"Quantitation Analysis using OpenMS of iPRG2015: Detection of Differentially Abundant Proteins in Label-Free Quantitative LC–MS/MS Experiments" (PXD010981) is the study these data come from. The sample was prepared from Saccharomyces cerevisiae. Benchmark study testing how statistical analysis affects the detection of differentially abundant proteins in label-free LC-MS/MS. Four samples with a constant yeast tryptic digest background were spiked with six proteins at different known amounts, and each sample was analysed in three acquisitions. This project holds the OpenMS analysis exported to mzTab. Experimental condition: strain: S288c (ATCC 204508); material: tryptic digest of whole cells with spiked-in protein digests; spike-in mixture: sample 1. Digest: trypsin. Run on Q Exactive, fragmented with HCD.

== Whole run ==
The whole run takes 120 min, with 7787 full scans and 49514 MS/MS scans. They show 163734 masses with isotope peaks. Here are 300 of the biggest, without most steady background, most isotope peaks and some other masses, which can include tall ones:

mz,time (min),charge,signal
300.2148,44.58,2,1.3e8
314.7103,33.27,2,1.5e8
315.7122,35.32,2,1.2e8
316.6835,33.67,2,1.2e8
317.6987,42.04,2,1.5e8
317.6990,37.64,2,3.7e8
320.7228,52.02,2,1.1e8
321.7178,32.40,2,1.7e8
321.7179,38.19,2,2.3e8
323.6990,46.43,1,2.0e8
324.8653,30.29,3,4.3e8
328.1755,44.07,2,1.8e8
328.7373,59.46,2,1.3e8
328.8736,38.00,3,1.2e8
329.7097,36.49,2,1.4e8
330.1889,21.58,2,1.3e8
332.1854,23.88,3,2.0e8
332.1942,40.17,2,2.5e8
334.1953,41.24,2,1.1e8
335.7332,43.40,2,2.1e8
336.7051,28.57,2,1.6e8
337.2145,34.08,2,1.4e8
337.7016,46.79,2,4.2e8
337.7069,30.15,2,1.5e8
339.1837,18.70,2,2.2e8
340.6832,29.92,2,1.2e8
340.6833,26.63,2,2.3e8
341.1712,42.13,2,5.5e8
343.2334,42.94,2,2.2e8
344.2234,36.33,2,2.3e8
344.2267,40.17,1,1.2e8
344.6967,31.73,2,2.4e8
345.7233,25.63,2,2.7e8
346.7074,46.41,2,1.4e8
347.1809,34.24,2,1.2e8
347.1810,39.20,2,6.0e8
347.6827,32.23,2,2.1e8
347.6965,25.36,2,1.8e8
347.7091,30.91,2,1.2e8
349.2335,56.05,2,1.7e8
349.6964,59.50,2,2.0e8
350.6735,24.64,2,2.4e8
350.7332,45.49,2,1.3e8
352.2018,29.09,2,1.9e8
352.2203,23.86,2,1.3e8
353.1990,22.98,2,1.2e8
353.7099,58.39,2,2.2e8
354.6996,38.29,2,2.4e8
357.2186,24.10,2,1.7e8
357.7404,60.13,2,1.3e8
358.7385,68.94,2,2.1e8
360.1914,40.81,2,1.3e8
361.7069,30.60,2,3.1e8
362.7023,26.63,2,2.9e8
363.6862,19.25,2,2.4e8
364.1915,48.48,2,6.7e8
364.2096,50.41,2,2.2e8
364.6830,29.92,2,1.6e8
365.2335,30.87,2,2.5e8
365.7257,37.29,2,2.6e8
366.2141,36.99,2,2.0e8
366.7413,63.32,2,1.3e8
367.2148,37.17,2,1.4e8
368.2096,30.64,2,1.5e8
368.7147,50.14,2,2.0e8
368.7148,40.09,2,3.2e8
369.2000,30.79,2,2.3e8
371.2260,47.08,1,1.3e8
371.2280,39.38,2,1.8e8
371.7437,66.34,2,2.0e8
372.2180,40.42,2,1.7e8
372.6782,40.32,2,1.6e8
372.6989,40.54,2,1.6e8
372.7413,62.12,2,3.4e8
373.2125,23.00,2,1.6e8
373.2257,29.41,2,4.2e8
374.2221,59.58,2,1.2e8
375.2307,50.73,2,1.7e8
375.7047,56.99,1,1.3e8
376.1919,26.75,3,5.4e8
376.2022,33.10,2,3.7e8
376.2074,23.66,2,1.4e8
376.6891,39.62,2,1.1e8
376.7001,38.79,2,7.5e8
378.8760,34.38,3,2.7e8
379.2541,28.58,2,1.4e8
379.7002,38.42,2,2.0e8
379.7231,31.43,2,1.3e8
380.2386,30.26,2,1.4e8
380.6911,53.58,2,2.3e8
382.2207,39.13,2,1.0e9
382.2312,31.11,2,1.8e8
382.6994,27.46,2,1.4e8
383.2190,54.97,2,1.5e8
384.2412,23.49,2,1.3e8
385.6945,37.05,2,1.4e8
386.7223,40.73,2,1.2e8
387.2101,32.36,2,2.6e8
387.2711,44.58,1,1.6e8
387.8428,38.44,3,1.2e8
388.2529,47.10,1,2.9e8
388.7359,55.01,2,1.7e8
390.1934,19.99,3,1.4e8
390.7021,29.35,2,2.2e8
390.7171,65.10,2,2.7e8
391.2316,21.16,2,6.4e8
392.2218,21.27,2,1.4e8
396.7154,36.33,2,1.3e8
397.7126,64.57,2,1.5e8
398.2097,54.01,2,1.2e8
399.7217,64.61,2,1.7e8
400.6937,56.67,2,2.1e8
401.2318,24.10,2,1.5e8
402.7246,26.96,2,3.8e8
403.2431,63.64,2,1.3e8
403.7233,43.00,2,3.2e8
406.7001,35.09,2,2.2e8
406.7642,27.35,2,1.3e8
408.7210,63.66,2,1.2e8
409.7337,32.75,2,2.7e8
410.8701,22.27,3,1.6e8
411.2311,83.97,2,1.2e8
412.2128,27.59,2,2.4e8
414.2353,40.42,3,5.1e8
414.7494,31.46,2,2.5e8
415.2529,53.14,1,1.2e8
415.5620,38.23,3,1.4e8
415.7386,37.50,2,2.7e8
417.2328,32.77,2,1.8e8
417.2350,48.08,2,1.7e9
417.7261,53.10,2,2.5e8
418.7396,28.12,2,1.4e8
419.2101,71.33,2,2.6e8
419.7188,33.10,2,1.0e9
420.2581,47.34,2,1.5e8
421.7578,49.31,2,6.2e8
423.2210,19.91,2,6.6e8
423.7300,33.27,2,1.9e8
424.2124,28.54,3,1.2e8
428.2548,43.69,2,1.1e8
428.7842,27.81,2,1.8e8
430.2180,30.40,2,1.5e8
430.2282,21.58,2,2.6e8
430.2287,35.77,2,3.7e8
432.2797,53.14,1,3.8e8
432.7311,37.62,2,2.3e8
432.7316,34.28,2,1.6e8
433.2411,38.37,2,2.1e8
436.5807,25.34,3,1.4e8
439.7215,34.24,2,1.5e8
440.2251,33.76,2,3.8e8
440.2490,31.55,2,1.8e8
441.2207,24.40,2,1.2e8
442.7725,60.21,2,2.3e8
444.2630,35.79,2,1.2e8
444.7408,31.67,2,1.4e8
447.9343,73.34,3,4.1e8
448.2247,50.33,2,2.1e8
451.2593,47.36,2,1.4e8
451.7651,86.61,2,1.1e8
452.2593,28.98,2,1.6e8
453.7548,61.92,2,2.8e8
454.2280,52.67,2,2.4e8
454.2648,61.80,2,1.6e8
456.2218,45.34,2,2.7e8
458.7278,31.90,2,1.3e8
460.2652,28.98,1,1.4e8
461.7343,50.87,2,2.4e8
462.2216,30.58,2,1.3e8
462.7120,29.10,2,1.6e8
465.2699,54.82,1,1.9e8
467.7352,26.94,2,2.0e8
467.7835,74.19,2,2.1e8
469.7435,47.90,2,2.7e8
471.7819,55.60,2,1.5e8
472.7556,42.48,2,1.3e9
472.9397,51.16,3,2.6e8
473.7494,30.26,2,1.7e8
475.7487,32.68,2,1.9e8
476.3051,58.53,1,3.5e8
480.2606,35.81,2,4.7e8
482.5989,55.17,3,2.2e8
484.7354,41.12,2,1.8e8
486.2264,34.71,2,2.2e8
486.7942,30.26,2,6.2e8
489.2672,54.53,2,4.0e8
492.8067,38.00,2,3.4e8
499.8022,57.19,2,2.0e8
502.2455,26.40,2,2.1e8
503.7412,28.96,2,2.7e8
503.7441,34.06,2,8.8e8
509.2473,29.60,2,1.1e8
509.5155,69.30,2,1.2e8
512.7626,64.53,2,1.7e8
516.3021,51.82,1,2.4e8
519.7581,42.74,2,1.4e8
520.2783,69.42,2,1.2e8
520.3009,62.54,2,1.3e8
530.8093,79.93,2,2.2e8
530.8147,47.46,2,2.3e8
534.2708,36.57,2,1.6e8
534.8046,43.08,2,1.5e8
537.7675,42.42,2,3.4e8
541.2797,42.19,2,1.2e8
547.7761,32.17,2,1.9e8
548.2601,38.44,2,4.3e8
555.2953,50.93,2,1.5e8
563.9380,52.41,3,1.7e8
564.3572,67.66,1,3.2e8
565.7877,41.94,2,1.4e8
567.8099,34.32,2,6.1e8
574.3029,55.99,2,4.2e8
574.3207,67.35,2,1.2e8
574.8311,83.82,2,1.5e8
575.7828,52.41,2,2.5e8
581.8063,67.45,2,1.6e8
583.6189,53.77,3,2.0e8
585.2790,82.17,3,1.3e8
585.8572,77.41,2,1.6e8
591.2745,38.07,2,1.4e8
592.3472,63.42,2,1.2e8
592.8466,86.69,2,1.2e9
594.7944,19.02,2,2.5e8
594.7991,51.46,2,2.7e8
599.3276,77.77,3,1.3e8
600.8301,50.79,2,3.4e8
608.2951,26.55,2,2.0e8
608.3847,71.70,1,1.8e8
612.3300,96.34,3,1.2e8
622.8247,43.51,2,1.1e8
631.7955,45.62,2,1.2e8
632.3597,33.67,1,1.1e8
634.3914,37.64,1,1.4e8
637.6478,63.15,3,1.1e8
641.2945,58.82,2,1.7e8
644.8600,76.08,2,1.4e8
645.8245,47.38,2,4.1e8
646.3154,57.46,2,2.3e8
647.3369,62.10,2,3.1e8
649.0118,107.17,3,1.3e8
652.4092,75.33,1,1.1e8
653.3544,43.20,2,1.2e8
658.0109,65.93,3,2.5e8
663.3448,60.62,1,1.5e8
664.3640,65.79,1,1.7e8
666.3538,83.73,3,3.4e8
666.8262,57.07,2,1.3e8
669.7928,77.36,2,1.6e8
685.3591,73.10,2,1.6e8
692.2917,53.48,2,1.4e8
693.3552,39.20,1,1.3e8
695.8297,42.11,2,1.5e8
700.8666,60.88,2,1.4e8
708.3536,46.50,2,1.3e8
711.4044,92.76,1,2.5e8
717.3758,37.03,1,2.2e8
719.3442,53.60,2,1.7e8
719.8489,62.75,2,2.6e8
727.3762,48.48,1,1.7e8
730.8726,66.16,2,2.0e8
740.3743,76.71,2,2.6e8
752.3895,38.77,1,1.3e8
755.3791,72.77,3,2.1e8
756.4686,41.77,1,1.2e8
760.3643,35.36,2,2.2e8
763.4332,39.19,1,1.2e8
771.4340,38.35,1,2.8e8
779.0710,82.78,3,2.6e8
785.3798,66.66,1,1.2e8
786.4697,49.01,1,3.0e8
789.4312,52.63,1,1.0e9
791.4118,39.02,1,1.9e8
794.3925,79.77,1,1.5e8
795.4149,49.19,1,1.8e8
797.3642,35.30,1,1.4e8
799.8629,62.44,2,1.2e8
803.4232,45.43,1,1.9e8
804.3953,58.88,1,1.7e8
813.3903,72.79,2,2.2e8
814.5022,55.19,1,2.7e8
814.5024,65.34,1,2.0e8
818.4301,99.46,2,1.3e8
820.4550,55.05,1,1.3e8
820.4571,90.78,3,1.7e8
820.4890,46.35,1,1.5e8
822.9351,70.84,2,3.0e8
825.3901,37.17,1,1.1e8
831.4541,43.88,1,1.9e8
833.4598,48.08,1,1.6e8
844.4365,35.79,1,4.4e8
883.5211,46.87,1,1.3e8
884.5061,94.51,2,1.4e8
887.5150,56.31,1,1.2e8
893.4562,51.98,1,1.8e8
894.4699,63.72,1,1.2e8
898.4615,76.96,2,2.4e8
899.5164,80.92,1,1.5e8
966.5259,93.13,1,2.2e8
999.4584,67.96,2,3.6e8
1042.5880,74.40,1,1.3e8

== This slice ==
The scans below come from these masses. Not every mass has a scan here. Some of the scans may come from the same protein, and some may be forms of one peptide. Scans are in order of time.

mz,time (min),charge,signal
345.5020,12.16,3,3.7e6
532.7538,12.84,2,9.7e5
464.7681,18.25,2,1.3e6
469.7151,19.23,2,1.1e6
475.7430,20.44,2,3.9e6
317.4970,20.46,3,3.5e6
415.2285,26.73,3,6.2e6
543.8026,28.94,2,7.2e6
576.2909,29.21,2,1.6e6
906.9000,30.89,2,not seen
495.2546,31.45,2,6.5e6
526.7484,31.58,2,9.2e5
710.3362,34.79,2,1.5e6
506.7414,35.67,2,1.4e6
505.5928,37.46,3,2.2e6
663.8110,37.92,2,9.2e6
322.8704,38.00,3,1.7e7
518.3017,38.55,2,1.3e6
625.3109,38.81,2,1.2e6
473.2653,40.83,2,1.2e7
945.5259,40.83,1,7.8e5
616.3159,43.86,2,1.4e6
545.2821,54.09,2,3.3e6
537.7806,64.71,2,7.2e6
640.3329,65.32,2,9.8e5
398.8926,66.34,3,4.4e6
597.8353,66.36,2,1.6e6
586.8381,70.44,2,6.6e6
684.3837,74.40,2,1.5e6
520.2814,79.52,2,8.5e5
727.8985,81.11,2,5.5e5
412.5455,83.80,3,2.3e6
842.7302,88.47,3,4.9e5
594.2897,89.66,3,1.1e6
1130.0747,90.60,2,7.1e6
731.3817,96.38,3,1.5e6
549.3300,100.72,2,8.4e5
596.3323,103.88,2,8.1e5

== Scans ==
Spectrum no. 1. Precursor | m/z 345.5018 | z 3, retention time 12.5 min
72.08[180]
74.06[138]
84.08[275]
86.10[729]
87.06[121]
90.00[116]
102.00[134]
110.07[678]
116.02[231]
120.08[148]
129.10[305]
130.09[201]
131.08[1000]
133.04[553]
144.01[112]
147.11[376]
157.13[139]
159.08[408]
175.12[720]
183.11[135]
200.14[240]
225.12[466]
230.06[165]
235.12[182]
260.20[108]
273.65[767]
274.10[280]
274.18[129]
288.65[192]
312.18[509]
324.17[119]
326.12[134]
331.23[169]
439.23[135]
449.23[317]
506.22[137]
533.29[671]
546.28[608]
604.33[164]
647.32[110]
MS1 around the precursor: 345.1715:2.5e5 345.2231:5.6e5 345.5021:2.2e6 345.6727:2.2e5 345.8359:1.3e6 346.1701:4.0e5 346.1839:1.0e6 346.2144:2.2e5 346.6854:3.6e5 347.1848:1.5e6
Rank 1: C[Carbamidomethyl]NLTPHHR
Certainty: secure, 99%
Alternatives: none in contention
Annotated peaks:
- y1, 175.12
- y2, 312.18
- y3, 449.23
- y3^2, 225.12
- y4, 546.28
- y4^2, 273.65
- y5^2, 324.17
- a1, 133.04
- int(PH), 235.12
- immonium T, 74.06
- immonium L/I, 86.10
- immonium N, 87.06
- immonium H, 110.07

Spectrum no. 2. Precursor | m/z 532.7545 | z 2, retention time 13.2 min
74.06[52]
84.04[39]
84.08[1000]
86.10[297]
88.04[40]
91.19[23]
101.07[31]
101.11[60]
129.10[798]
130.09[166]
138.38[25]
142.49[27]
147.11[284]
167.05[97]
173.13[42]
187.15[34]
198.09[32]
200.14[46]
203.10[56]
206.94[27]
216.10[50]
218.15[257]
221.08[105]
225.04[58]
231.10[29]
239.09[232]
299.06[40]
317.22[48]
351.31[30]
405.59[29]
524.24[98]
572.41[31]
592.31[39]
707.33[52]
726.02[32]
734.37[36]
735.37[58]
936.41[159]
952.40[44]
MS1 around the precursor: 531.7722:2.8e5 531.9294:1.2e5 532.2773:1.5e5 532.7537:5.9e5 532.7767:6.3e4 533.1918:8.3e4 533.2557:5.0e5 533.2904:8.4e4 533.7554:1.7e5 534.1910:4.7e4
Rank 1: KNDDGSMVAK
Certainty: secure, 99%
Alternatives: none in contention
Annotated peaks:
- y1, 147.11
- y2, 218.15
- y3, 317.22
- y6, 592.31
- y7, 707.33
- y9, 936.41
- y1-H2O, 129.10
- y1-NH3, 130.09
- y2-H2O, 200.14
- a1, 101.11
- p-NH3^2, 524.24
- immonium K-NH3, 84.08
- immonium D, 88.04

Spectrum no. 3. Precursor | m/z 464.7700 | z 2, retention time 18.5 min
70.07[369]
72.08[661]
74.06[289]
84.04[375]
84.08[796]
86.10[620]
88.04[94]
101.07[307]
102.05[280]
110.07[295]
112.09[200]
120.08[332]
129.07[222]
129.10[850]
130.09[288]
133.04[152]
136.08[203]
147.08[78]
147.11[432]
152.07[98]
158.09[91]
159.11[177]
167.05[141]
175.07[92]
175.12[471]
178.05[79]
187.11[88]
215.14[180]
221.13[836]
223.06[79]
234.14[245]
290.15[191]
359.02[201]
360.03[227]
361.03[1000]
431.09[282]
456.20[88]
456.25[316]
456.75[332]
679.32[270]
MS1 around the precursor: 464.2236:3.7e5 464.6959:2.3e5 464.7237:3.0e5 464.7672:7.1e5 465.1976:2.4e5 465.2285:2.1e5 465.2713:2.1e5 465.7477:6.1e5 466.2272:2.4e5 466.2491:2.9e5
Rank 1: none found

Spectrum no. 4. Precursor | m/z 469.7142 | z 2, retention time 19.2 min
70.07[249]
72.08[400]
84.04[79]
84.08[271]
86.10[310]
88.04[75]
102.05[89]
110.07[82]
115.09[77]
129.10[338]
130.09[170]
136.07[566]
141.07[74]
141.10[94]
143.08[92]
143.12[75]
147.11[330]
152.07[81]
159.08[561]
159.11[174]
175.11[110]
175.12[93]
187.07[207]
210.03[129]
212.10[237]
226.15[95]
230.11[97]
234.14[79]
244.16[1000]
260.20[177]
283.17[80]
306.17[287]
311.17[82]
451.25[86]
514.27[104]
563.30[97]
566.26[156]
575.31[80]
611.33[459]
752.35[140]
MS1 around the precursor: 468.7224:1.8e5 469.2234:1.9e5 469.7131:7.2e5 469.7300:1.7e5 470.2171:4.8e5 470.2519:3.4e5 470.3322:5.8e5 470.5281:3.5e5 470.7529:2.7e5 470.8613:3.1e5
Rank 1: DASVNSSMK
Certainty: probable, 90%
Alternatives: none in contention
Annotated peaks:
- y1, 147.11
- y5, 566.26
- y7, 752.35
- b2, 187.07
- y1-H2O, 129.10
- y1-NH3, 130.09
- a1, 88.04
- a2, 159.08
- immonium V, 72.08
- immonium K-NH3, 84.08

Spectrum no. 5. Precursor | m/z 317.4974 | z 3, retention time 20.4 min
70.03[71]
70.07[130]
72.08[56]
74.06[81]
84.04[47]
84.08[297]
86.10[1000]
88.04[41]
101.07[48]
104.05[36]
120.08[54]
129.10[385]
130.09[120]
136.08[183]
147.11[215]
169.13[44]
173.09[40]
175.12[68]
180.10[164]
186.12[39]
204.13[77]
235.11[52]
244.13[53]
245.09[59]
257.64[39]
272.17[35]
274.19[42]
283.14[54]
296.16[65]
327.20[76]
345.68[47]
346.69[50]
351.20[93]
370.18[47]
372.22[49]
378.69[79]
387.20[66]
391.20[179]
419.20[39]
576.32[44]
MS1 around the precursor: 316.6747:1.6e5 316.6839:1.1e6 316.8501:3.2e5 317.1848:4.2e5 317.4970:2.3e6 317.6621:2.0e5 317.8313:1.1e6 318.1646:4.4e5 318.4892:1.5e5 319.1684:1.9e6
Rank 1: LM[Oxidation]NGKPM[Oxidation]K
Certainty: secure, 99%
Alternatives: none in contention
Annotated peaks:
- y1, 147.11
- y1^2, 74.06
- y3, 391.20
- y5, 576.32
- y6^2, 345.68
- y7^2, 419.20
- y1-H2O, 129.10
- y1-NH3, 130.09
- y3-CH4SO, 327.20
- y7-CH4SO^2, 387.20
- p-CH4SO^3, 296.16
- int(GK), 186.12
- int(PM[Oxidation]), 245.09
- immonium P, 70.07
- immonium K-NH3, 84.08
- immonium L/I, 86.10
- immonium M, 104.05

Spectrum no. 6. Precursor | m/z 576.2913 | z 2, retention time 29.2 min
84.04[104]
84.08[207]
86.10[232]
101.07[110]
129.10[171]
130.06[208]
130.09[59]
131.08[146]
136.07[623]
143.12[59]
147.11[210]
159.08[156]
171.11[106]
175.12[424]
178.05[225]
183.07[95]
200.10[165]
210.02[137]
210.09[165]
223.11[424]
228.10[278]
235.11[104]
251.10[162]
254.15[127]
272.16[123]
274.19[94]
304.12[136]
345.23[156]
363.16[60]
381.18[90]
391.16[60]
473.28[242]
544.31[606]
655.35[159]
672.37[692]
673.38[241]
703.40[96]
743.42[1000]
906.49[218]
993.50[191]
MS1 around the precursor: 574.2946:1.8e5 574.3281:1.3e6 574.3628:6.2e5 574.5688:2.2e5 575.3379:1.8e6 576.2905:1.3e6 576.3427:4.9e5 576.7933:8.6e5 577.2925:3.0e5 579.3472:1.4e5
Rank 1: ASSYAQAQAVR
Certainty: secure, 99%
Alternatives: none in contention
Annotated peaks:
- y1, 175.12
- y2, 274.19
- y3, 345.23
- y4, 473.28
- y5, 544.31
- y6, 672.37
- y7, 743.42
- y8, 906.49
- y9, 993.50
- b2, 159.08
- y6-NH3, 655.35
- b3-H2O, 228.10
- b4-H2O, 391.16
- a2, 131.08
- int(AV-CO), 143.12
- int(AV), 171.11
- int(AQ), 200.10
- int(SY-CO), 223.11
- int(YA), 235.11
- int(SY), 251.10
- int(YAQ), 363.16
- immonium Q-NH3, 84.04
- immonium Q, 101.07
- immonium Y, 136.07

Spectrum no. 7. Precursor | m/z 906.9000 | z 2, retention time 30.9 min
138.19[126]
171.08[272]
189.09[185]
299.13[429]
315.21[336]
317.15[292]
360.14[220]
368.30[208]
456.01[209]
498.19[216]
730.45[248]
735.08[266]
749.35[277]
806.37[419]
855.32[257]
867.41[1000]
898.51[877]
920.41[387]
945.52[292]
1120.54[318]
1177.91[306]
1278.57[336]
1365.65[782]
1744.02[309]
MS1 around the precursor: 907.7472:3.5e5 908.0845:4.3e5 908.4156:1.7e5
Rank 1: STQMSGTSLNGNGNTESK
Certainty: probable, 90%
Alternatives: none in contention
Annotated peaks:
- y7, 749.35
- y8, 806.37
- y9, 920.41
- y11, 1120.54
- y13, 1278.57
- y14, 1365.65
- b2, 189.09
- b3, 317.15
- b2-H2O, 171.08
- b3-H2O, 299.13

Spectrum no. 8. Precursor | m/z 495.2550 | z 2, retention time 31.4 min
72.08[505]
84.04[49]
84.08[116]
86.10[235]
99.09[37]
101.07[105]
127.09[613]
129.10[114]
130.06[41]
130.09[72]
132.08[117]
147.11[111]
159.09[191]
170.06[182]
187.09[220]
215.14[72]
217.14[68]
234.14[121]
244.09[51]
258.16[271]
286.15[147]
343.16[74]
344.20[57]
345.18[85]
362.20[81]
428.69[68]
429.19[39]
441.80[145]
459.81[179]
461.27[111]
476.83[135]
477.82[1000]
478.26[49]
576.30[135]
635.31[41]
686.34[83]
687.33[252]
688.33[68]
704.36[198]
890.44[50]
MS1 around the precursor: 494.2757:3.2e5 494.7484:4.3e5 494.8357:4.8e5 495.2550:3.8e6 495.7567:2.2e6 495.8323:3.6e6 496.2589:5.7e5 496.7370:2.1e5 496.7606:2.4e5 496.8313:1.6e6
Rank 1: VWQDVQSK
Certainty: secure, 99%
Alternatives: none in contention
Annotated peaks:
- y1, 147.11
- y2, 234.14
- y3, 362.20
- y4, 461.27
- y5, 576.30
- y6, 704.36
- y7, 890.44
- b2, 286.15
- y1-H2O, 129.10
- y1-NH3, 130.09
- y3-H2O, 344.20
- y3-NH3, 345.18
- y6-H2O, 686.34
- y6-NH3, 687.33
- a2, 258.16
- int(QDV), 343.16
- immonium V, 72.08
- immonium Q-NH3, 84.04
- immonium K-NH3, 84.08
- immonium Q, 101.07
- immonium W, 159.09

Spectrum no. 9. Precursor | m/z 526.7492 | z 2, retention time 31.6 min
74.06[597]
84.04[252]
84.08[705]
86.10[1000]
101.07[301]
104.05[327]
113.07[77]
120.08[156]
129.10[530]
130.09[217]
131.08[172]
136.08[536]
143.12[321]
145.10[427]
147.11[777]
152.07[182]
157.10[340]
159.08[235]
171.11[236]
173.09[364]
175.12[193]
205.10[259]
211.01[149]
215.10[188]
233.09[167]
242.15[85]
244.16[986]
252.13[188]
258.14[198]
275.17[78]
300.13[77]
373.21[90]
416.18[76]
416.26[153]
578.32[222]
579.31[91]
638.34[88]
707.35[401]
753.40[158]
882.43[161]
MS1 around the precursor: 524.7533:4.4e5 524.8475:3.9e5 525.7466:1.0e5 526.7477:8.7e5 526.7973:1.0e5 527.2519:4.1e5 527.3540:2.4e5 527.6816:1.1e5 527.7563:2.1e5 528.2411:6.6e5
Rank 1: [Acetyl]-ATMETTTQK
Certainty: secure, 99%
Alternatives: none in contention
Annotated peaks:
- y1, 147.11
- y2, 275.17
- y5, 578.32
- y6, 707.35
- b2, 215.10
- y1-H2O, 129.10
- y1-NH3, 130.09
- y2-NH3, 258.14
- immonium T, 74.06
- immonium E-H2O, 84.04
- immonium K-NH3, 84.08
- immonium Q, 101.07
- immonium M, 104.05

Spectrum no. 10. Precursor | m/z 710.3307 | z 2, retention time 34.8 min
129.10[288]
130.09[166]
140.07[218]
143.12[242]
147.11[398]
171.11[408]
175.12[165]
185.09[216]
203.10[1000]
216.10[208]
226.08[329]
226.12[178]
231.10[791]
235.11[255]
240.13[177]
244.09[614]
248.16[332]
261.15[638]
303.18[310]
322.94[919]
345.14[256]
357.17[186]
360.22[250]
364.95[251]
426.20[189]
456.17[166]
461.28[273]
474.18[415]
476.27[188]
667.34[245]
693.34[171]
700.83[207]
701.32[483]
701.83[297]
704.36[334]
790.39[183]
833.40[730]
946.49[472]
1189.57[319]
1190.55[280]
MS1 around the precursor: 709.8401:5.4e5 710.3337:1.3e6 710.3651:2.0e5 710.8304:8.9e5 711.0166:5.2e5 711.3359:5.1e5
Rank 1: TENEIENETVNK
Certainty: secure, 99%
Alternatives: none in contention
Annotated peaks:
- y1, 147.11
- y2, 261.15
- y3, 360.22
- y4, 461.28
- y6, 704.36
- y7, 833.40
- y8, 946.49
- y10, 1189.57
- b2, 231.10
- b3, 345.14
- b4, 474.18
- y1-H2O, 129.10
- y1-NH3, 130.09
- b4-H2O, 456.17
- a2, 203.10
- p-H2O^2, 701.32
- p-NH3^2, 701.83
- int(EN-CO), 216.10
- int(EN-H2O), 226.08
- int(EN), 244.09

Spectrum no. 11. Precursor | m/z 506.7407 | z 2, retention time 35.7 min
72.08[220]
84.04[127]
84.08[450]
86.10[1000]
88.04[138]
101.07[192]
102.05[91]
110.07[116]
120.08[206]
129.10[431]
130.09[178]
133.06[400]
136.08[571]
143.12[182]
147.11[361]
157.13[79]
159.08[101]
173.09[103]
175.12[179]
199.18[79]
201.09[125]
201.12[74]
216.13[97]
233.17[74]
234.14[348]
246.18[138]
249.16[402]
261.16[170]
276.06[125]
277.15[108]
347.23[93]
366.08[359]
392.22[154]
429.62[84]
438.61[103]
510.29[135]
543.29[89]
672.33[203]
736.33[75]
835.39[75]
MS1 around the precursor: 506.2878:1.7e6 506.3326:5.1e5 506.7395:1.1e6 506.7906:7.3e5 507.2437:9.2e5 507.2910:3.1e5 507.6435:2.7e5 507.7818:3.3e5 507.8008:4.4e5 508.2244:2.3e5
Rank 1: DC[Carbamidomethyl]QVYISK
Certainty: secure, 99%
Alternatives: none in contention
Annotated peaks:
- y1, 147.11
- y2, 234.14
- y3, 347.23
- y4, 510.29
- b2, 276.06
- y1-H2O, 129.10
- y1-NH3, 130.09
- y2-H2O, 216.13
- a1, 88.04
- immonium V, 72.08
- immonium Q-NH3, 84.04
- immonium K-NH3, 84.08
- immonium L/I, 86.10
- immonium Q, 101.07
- immonium Y, 136.08

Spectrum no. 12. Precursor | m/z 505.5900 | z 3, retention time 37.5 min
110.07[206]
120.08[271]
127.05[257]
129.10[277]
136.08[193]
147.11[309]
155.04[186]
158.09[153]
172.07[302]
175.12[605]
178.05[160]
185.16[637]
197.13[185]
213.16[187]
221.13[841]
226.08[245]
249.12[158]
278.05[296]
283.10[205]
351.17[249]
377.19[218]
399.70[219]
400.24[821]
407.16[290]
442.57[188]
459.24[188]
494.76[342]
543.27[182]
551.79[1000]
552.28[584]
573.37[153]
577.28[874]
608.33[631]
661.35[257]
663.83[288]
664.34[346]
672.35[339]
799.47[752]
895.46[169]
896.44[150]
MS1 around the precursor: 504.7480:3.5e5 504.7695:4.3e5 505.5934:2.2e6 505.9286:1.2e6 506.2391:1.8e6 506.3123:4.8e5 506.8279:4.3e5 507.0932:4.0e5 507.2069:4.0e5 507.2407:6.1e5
Rank 1: GNQLNANTELERR
Certainty: probable, 90%
Alternatives: none in contention
Annotated peaks:
- y1, 175.12
- y7^2, 459.24
- y8^2, 494.76
- y9^2, 551.79
- y10^2, 608.33
- y11^2, 672.35
- b2, 172.07
- y1-NH3, 158.09
- y9-NH3^2, 543.27
- y11-NH3^2, 663.83
- b2-NH3, 155.04
- b3-NH3, 283.10

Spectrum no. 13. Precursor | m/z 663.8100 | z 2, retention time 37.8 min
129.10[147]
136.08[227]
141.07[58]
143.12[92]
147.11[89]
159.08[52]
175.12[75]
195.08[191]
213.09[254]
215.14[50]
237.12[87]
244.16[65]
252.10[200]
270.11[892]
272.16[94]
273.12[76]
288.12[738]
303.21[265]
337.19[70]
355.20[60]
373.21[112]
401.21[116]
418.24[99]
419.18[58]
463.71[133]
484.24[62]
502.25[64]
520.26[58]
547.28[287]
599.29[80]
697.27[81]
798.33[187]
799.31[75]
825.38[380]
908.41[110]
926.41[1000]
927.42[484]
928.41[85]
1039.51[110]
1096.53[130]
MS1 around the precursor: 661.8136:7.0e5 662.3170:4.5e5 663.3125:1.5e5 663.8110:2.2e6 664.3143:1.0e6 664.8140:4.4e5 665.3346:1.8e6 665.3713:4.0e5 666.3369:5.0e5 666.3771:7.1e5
Rank 1: [Acetyl]-STGITYDEDRK
Certainty: secure, 99%
Alternatives: none in contention
Annotated peaks:
- y1, 147.11
- y2, 303.21
- y3, 418.24
- y4, 547.28
- y6, 825.38
- y7, 926.41
- y7^2, 463.71
- y8, 1039.51
- y8^2, 520.26
- y9, 1096.53
- y10^2, 599.29
- b3, 288.12
- b4, 401.21
- b5, 502.25
- y1-H2O, 129.10
- y7-H2O, 908.41
- b2-H2O, 213.09
- b3-H2O, 270.11
- b5-H2O, 484.24
- a4, 373.21
- int(TG-H2O), 141.07
- int(TG), 159.08
- int(IT), 215.14
- int(TGI), 272.16
- immonium Y, 136.08

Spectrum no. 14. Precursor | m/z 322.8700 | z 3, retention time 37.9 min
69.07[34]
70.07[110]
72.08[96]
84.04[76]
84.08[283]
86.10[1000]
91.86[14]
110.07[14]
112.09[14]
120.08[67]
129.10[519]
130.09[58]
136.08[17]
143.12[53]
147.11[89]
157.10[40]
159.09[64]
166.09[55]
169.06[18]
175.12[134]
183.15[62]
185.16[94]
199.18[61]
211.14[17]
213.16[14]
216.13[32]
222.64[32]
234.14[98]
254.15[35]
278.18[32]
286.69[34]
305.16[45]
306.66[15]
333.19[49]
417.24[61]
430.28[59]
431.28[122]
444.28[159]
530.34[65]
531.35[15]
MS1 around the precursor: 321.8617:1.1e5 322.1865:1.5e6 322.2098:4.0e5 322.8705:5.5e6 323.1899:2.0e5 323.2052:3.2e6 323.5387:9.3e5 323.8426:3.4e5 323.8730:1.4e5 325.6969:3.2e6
Rank 1: KYSIKISK
Certainty: favoured, 80%
Alternatives: something unlisted [outside chance, 20%]
Annotated peaks:
- y1, 147.11
- y2, 234.14
- y1-H2O, 129.10
- y1-NH3, 130.09
- y2-H2O, 216.13
- immonium K-NH3, 84.08
- immonium L/I, 86.10
- immonium Y, 136.08

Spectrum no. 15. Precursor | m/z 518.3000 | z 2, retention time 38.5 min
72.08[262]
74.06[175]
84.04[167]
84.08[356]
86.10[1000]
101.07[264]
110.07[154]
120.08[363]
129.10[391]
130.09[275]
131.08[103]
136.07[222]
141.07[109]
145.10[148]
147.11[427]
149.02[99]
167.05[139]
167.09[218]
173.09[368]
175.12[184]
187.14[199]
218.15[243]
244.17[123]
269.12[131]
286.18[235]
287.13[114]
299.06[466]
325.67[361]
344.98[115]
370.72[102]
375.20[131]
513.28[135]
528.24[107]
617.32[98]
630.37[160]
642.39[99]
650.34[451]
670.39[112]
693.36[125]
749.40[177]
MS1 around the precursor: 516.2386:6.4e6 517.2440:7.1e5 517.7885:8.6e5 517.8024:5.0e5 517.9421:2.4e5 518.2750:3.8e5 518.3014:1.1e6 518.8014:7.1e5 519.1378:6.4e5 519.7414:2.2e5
Rank 1: [Carbamidomethyl]-HTAIVNPVK
Certainty: outside chance, 20%
Alternatives: RVIAETFAK at M+1 [outside chance, 10%]; H[Carbamidomethyl]TAIVNPVK [outside chance, 5%]; something unlisted [favoured, 65%]
Annotated peaks under the best match:
- y1, 147.11
- b6, 693.36
- y1-H2O, 129.10
- y1-NH3, 130.09
- a1, 167.09
- int(TAI), 286.18
- immonium V, 72.08
- immonium T, 74.06
- immonium K-NH3, 84.08
- immonium L/I, 86.10
- immonium H, 110.07

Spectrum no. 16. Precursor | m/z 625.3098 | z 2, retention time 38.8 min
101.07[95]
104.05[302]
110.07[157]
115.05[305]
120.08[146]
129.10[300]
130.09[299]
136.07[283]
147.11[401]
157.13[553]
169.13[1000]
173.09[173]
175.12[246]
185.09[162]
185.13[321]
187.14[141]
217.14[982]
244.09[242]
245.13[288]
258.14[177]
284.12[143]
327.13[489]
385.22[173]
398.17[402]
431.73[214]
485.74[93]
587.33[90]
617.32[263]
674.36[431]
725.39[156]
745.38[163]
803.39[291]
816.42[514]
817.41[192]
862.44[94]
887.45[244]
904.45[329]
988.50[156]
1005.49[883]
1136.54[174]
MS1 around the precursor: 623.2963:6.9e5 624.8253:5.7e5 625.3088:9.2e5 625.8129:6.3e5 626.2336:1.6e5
Rank 1: IMTTESNNLAR
Certainty: secure, 99%
Alternatives: none in contention
Annotated peaks:
- y1, 175.12
- y5, 587.33
- y6, 674.36
- y7, 803.39
- y8, 904.45
- y9, 1005.49
- y10, 1136.54
- b2, 245.13
- a2, 217.14
- immonium M, 104.05

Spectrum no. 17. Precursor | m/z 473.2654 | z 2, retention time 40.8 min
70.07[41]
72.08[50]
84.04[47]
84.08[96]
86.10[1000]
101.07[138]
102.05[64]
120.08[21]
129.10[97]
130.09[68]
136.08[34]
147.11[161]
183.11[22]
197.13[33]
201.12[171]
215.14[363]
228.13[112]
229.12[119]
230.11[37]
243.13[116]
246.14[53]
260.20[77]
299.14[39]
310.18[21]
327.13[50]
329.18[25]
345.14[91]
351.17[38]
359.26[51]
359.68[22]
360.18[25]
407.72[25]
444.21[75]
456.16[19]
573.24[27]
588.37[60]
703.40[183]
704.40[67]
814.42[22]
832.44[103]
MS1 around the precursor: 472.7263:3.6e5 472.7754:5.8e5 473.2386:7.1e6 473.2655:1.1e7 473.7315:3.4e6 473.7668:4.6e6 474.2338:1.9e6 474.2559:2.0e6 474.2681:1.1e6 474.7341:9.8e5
Rank 1: LEDTQVLK
Certainty: secure, 99%
Alternatives: none in contention
Annotated peaks:
- y1, 147.11
- y2, 260.20
- y3, 359.26
- y5, 588.37
- y6, 703.40
- y7, 832.44
- b2, 243.13
- y1-H2O, 129.10
- y1-NH3, 130.09
- y7-H2O, 814.42
- y7-H2O^2, 407.72
- a2, 215.14
- int(QV), 228.13
- int(TQ), 230.11
- int(DTQ-H2O), 327.13
- int(TQV), 329.18
- int(DTQ), 345.14
- int(DTQV), 444.21
- immonium V, 72.08
- immonium E-H2O, 84.04
- immonium K-NH3, 84.08
- immonium L/I, 86.10
- immonium Q, 101.07
- immonium E, 102.05

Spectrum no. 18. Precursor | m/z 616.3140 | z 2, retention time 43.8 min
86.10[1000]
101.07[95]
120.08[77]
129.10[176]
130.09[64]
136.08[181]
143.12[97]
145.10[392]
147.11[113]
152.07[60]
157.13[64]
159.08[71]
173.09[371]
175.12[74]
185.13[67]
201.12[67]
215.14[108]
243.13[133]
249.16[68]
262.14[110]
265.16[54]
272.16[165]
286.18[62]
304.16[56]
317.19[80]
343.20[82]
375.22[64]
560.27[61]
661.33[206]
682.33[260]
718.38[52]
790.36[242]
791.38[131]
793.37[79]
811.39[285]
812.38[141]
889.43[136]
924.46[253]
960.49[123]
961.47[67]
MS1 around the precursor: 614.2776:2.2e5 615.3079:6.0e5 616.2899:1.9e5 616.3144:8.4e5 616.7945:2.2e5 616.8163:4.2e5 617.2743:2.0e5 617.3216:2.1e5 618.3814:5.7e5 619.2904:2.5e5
Rank 1: TGIAVEGATDAAR
Certainty: secure, 99%
Alternatives: none in contention
Annotated peaks:
- y1, 175.12
- y3, 317.19
- y7, 661.33
- y8, 790.36
- y9, 889.43
- y10, 960.49
- b2, 159.08
- b3, 272.16
- b4, 343.20
- immonium L/I, 86.10

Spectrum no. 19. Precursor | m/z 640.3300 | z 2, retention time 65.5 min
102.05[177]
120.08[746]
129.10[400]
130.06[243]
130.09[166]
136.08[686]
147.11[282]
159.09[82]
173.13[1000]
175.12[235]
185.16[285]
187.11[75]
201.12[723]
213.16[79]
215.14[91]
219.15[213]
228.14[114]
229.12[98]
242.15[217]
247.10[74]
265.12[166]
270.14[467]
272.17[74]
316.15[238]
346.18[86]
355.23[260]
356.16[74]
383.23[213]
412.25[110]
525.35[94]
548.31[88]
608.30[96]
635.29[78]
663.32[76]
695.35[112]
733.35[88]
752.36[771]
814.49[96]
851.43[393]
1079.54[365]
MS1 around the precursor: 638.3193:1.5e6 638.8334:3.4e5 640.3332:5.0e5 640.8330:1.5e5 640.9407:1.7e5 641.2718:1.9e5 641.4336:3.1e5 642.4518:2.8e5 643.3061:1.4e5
Rank 1: no reliable match

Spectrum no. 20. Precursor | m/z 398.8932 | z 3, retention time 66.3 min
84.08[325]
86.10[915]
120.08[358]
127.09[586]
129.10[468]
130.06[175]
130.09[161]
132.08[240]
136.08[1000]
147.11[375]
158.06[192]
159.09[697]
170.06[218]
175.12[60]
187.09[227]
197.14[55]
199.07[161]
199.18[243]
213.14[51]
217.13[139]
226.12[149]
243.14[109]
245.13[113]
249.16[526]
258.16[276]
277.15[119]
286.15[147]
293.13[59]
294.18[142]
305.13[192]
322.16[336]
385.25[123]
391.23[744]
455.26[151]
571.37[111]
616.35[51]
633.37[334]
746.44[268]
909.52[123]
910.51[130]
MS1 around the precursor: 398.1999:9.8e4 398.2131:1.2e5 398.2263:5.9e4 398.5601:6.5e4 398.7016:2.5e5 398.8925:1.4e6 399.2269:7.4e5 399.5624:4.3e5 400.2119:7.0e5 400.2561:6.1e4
Rank 1: VWYLNKPFK
Certainty: secure, 99%
Alternatives: none in contention
Annotated peaks:
- y1, 147.11
- y2, 294.18
- y3, 391.23
- y5, 633.37
- y6, 746.44
- y7, 909.52
- y7^2, 455.26
- b2, 286.15
- y1-H2O, 129.10
- y1-NH3, 130.09
- y2-NH3, 277.15
- y5-NH3, 616.35
- a2, 258.16
- int(PF-CO), 217.13
- int(NK), 243.14
- int(PF), 245.13
- immonium K-NH3, 84.08
- immonium L/I, 86.10
- immonium F, 120.08
- immonium Y, 136.08
- immonium W, 159.09

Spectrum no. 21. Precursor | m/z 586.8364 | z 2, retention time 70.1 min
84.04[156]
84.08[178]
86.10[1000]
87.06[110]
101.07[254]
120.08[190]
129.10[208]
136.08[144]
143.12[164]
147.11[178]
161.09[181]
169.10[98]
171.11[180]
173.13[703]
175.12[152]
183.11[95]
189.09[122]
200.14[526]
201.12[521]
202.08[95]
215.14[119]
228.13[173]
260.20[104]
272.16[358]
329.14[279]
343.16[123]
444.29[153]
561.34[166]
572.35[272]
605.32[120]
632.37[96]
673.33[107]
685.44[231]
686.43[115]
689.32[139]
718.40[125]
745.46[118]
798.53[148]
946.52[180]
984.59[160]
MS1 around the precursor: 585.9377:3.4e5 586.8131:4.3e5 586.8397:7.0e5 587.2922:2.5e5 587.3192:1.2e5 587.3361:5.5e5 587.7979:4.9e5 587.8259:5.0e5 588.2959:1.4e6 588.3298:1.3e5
Rank 1: TSGELLQGIVR
Certainty: secure, 99%
Alternatives: none in contention
Annotated peaks:
- y1, 175.12
- y4, 444.29
- y5, 572.35
- y6, 685.44
- y7, 798.53
- y9, 984.59
- b2, 189.09
- a2, 161.09
- immonium E-H2O, 84.04
- immonium L/I, 86.10
- immonium Q, 101.07

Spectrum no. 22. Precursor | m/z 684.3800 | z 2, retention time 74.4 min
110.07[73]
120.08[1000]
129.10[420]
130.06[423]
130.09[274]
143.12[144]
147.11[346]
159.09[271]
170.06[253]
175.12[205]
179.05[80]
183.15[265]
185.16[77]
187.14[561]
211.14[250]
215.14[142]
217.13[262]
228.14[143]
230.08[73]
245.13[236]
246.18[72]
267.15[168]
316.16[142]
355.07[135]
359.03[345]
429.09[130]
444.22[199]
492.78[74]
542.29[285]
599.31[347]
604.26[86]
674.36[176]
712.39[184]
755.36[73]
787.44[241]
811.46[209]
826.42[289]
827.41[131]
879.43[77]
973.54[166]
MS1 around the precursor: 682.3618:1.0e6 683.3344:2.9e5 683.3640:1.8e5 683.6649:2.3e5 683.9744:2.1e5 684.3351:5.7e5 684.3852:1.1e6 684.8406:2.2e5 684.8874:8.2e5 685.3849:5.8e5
Rank 1: PFAQIVIGPPGSGK
Certainty: secure, 99%
Alternatives: none in contention
Annotated peaks:
- y1, 147.11
- y6, 542.29
- y7, 599.31
- y8, 712.39
- y9, 811.46
- b2, 245.13
- b3, 316.16
- b4, 444.22
- y1-H2O, 129.10
- y1-NH3, 130.09
- a2, 217.13
- immonium F, 120.08

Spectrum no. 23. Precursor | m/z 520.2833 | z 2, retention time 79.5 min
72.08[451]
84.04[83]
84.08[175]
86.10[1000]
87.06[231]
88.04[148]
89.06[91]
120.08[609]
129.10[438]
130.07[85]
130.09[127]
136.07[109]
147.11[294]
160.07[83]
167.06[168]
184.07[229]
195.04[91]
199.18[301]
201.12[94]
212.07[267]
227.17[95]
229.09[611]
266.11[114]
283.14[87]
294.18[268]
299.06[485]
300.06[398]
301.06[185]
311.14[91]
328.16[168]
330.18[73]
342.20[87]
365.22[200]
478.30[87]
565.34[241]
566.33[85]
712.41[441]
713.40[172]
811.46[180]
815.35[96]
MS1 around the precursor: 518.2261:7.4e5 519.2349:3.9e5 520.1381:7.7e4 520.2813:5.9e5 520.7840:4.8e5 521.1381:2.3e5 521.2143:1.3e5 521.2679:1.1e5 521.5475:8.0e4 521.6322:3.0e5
Rank 1: NNVFSIAFK
Certainty: secure, 99%
Alternatives: none in contention
Annotated peaks:
- y1, 147.11
- y2, 294.18
- y3, 365.22
- y4, 478.30
- y5, 565.34
- y6, 712.41
- y7, 811.46
- b2, 229.09
- b3, 328.16
- y1-H2O, 129.10
- y1-NH3, 130.09
- b2-NH3, 212.07
- b3-NH3, 311.14
- a1, 87.06
- int(SI), 201.12
- immonium V, 72.08
- immonium K-NH3, 84.08
- immonium L/I, 86.10
- immonium F, 120.08

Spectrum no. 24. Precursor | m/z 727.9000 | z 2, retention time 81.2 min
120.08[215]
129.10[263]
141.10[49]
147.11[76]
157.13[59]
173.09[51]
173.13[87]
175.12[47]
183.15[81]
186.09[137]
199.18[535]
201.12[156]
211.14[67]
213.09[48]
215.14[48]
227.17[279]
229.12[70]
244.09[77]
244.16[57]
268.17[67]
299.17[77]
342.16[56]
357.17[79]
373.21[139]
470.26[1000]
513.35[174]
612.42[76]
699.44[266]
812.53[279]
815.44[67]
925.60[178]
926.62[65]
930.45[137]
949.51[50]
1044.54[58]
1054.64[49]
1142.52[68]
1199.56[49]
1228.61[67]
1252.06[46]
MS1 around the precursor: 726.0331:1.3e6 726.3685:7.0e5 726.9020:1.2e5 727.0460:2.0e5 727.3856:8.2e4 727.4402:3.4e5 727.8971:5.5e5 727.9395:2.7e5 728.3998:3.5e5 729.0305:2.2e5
Rank 1: LLGQIDTMLPPEK
Certainty: secure, 99%
Alternatives: none in contention
Annotated peaks:
- y1, 147.11
- y3, 373.21
- y4, 470.26
- y7, 815.44
- y8, 930.45
- y11, 1228.61
- b2, 227.17
- y1-H2O, 129.10
- a2, 199.18
- int(LP-CO), 183.15
- int(GQ), 186.09
- int(ID-CO), 201.12
- int(LP), 211.14
- int(ID), 229.12
- int(LGQ), 299.17
- int(QID), 357.17

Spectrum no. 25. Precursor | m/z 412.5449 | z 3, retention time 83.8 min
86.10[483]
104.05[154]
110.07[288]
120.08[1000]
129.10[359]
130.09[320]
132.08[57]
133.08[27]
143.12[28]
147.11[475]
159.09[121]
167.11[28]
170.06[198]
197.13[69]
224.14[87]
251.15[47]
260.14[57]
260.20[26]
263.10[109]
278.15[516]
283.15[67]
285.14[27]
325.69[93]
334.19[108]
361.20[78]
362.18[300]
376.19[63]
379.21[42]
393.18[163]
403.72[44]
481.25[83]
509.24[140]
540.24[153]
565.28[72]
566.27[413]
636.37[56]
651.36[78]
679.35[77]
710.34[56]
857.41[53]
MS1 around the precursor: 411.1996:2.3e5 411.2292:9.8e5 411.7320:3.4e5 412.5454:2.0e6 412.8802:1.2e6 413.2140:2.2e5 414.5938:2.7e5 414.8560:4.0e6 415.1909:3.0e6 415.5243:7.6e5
Rank 1: QLHFGLFDMK
Certainty: secure, 99%
Alternatives: none in contention
Annotated peaks:
- y1, 147.11
- y2, 278.15
- y3, 393.18
- y4, 540.24
- y7, 857.41
- b3, 379.21
- y1-H2O, 129.10
- y1-NH3, 130.09
- y2-H2O, 260.14
- b2-H2O, 224.14
- b3-H2O, 361.20
- b3-NH3, 362.18
- b4-NH3, 509.24
- b5-H2O, 565.28
- b5-NH3, 566.27
- b5-H2O^2, 283.15
- b6-NH3, 679.35
- int(LH), 251.15
- int(FD), 263.10
- int(HF), 285.14
- int(LFD), 376.19
- immonium L/I, 86.10
- immonium M, 104.05
- immonium H, 110.07
- immonium F, 120.08

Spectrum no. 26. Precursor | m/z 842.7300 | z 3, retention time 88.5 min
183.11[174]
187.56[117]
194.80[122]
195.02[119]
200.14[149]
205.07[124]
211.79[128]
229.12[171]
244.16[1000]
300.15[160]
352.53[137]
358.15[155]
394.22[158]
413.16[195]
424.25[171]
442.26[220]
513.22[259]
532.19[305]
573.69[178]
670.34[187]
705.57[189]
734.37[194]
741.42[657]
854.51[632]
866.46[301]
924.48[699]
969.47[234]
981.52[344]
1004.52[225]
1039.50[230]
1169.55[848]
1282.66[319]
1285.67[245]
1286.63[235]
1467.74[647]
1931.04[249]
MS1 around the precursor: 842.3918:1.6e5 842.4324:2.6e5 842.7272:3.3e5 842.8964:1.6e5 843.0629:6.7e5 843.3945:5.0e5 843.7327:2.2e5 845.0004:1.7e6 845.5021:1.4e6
Rank 1: LDDNMGWNIGQIGMDHSSLPTPK
Certainty: probable, 90%
Alternatives: none in contention
Annotated peaks:
- y2, 244.16
- y4, 442.26
- y8, 866.46
- y9, 981.52
- y11, 1169.55
- y12, 1282.66
- y14, 1467.74
- y14^2, 734.37
- y18^2, 969.47
- b2, 229.12
- y4-H2O, 424.25
- int(GWN), 358.15

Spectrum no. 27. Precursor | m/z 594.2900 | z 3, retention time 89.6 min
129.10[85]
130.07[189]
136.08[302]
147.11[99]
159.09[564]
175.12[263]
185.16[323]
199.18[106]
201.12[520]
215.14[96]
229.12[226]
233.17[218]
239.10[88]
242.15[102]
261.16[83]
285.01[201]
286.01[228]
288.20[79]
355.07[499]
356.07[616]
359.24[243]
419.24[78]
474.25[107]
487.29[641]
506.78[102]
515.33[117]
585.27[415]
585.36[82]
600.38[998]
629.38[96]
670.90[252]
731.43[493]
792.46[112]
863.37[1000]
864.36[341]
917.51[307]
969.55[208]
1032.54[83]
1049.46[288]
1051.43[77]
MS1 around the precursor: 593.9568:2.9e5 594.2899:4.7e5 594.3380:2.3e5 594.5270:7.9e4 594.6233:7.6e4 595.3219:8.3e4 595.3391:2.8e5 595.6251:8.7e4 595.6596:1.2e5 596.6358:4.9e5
Rank 1: DRNAQYDWMLQALR at M+1
Certainty: secure, 99%
Alternatives: none in contention
Annotated peaks:
- y1, 175.12
- y2, 288.20
- y3, 359.24
- y4, 487.29
- y5, 600.38
- y6, 731.43
- y7, 917.51
- y8, 1032.54
- b5, 585.27
- b7, 863.37
- b8, 1049.46
- int(LQ), 242.15
- immonium Y, 136.08
- immonium W, 159.09

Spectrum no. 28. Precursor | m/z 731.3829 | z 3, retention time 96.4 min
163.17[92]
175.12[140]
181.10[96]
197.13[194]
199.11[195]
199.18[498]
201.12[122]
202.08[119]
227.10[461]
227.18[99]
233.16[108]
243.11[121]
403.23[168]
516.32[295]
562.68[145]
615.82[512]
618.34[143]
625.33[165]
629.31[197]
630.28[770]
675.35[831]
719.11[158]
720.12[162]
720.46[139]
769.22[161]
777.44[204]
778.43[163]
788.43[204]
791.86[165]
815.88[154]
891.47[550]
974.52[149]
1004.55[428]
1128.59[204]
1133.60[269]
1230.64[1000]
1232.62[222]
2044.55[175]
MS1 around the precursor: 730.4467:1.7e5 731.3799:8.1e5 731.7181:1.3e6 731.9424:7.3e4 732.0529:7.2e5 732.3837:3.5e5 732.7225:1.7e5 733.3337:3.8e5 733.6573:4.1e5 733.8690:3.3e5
Rank 1: QYAGNLITTPEINNFIVER
Certainty: probable, 90%
Alternatives: none in contention
Annotated peaks:
- y1, 175.12
- y3, 403.23
- y4, 516.32
- y6, 777.44
- y7, 891.47
- y8, 1004.55
- y9, 1133.60
- y10, 1230.64
- y10^2, 615.82
- b6-H2O, 629.31
- b6-NH3, 630.28
- int(TP-H2O), 181.10
- int(TP), 199.11
- int(LI-CO), 199.18
- int(PE), 227.10
- int(LI), 227.18
- int(AGN), 243.11

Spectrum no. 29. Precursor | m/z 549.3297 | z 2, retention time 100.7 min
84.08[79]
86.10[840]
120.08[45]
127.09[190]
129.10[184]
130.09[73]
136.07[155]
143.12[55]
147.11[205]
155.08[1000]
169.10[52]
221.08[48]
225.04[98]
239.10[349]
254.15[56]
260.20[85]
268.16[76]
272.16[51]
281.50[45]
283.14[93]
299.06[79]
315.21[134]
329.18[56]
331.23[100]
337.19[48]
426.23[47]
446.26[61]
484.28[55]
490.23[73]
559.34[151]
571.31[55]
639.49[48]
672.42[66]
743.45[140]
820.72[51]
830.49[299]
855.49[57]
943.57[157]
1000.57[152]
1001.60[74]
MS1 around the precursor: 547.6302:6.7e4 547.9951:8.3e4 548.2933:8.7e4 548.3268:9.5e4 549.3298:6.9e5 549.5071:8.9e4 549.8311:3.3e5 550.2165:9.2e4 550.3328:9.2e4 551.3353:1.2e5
Rank 1: PGLSAIIDALK
Certainty: secure, 99%
Alternatives: none in contention
Annotated peaks:
- y1, 147.11
- y2, 260.20
- y3, 331.23
- y4, 446.26
- y5, 559.34
- y6, 672.42
- y7, 743.45
- y8, 830.49
- y9, 943.57
- b2, 155.08
- b3, 268.16
- b5, 426.23
- y1-H2O, 129.10
- y1-NH3, 130.09
- b4-H2O, 337.19
- a2, 127.09
- int(LSA-H2O), 254.15
- int(LSA), 272.16
- int(GLSA), 329.18
- immonium K-NH3, 84.08
- immonium L/I, 86.10

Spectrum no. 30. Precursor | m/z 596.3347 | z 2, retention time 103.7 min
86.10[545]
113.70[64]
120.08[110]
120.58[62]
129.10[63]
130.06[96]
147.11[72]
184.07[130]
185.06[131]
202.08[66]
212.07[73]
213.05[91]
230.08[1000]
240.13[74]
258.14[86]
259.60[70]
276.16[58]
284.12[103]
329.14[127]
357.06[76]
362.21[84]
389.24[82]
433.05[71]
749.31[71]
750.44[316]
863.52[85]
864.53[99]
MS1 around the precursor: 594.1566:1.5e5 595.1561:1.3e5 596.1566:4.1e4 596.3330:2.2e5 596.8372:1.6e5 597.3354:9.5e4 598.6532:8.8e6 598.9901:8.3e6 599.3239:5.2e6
Rank 1: DNVLFTLLEK
Certainty: secure, 99%
Alternatives: none in contention
Annotated peaks:
- y1, 147.11
- y2, 276.16
- y3, 389.24
- y6, 750.44
- y7, 863.52
- b2, 230.08
- b3, 329.14
- y1-H2O, 129.10
- y2-H2O, 258.14
- b2-H2O, 212.07
- b2-NH3, 213.05
- a2, 202.08
- int(LFT), 362.21
- immonium L/I, 86.10
- immonium F, 120.08

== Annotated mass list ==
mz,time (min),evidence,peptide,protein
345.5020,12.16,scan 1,C[Carbamidomethyl]NLTPHHR,GUS1
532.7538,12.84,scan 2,KNDDGSMVAK,GUS1
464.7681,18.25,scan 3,unlabelled,-
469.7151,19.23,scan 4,DASVNSSMK,PRD1
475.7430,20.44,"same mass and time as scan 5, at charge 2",LM[Oxidation]NGKPM[Oxidation]K,PMA1
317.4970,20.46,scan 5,LM[Oxidation]NGKPM[Oxidation]K,PMA1
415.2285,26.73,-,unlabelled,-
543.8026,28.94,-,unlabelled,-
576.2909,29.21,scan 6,ASSYAQAQAVR,CYM1
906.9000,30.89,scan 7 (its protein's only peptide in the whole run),STQMSGTSLNGNGNTESK,SOL1 (rests on one peptide)
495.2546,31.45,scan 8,VWQDVQSK,PRD1
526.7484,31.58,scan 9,[Acetyl]-ATMETTTQK,NBP2
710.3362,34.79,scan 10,TENEIENETVNK,COG8
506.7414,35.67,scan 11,DC[Carbamidomethyl]QVYISK,RTT107
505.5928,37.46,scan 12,GNQLNANTELERR,RSP5
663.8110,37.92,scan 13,[Acetyl]-STGITYDEDRK,YBL036C
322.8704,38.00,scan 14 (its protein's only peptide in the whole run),KYSIKISK (uncertain),"Uncharacterized protein (A6ZSM5), if the peptide is right (rests on one peptide)"
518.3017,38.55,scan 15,[Carbamidomethyl]-HTAIVNPVK (only a guess),"GUS1, if the peptide is right"
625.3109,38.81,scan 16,IMTTESNNLAR,COG8
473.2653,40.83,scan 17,LEDTQVLK,YGR054W
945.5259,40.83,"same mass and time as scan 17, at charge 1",LEDTQVLK,YGR054W
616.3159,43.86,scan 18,TGIAVEGATDAAR,PMA1 (or a close relative)
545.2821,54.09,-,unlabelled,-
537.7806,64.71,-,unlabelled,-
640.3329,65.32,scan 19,unlabelled,-
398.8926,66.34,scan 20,VWYLNKPFK,YGR054W
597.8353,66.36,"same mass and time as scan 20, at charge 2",VWYLNKPFK,YGR054W
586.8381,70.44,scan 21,TSGELLQGIVR,MCD1
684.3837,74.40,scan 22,PFAQIVIGPPGSGK,GPN2
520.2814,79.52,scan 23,NNVFSIAFK,CYM1
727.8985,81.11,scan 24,LLGQIDTMLPPEK,CYM1
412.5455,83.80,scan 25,QLHFGLFDMK,PRD1
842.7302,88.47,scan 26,LDDNMGWNIGQIGMDHSSLPTPK,RTT107
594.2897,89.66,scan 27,DRNAQYDWMLQALR at M+1,GUS1
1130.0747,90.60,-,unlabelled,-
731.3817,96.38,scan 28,QYAGNLITTPEINNFIVER,SRP68
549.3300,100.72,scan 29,PGLSAIIDALK,PMA1 (or a close relative)
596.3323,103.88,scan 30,DNVLFTLLEK,MSN5

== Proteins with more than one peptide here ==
- Scans 1, 2 and 27: 3 peptides of Glutamate--tRNA ligase, cytoplasmic (GUS1, P46655). These scans cover residues 364-371, 406-419 and 586-595 of its 708 residues. Scan 15 may belong here too.
- Scans 4, 8 and 25: 3 peptides of Saccharolysin (PRD1, P25375). These scans cover residues 111-119, 140-147 and 583-592 of its 712 residues.
- Scans 5, 18 and 29: 3 peptides of Plasma membrane ATPase 1 (PMA1, P05030). These scans cover residues 647-659, 669-679 and 885-892 of its 918 residues. 2 of the peptides could also come from a close relative.
- Scans 6, 23 and 24: 3 peptides of Presequence protease, mitochondrial (CYM1, P32898). These scans cover residues 8-18, 65-73 and 287-299 of its 989 residues.
- Scans 10 and 16: 2 peptides of Conserved oligomeric Golgi complex subunit 8 (COG8, Q04632). These scans cover residues 144-154 and 433-444 of its 607 residues.
- Scans 11 and 26: 2 peptides of Regulator of Ty1 transposition protein 107 (RTT107, P38850). These scans cover residues 124-131 and 471-493 of its 1070 residues.
- Scans 17 and 20: 2 peptides of Eukaryotic translation initiation factor 2A (YGR054W, P53235). These scans cover residues 104-112 and 616-623 of its 642 residues.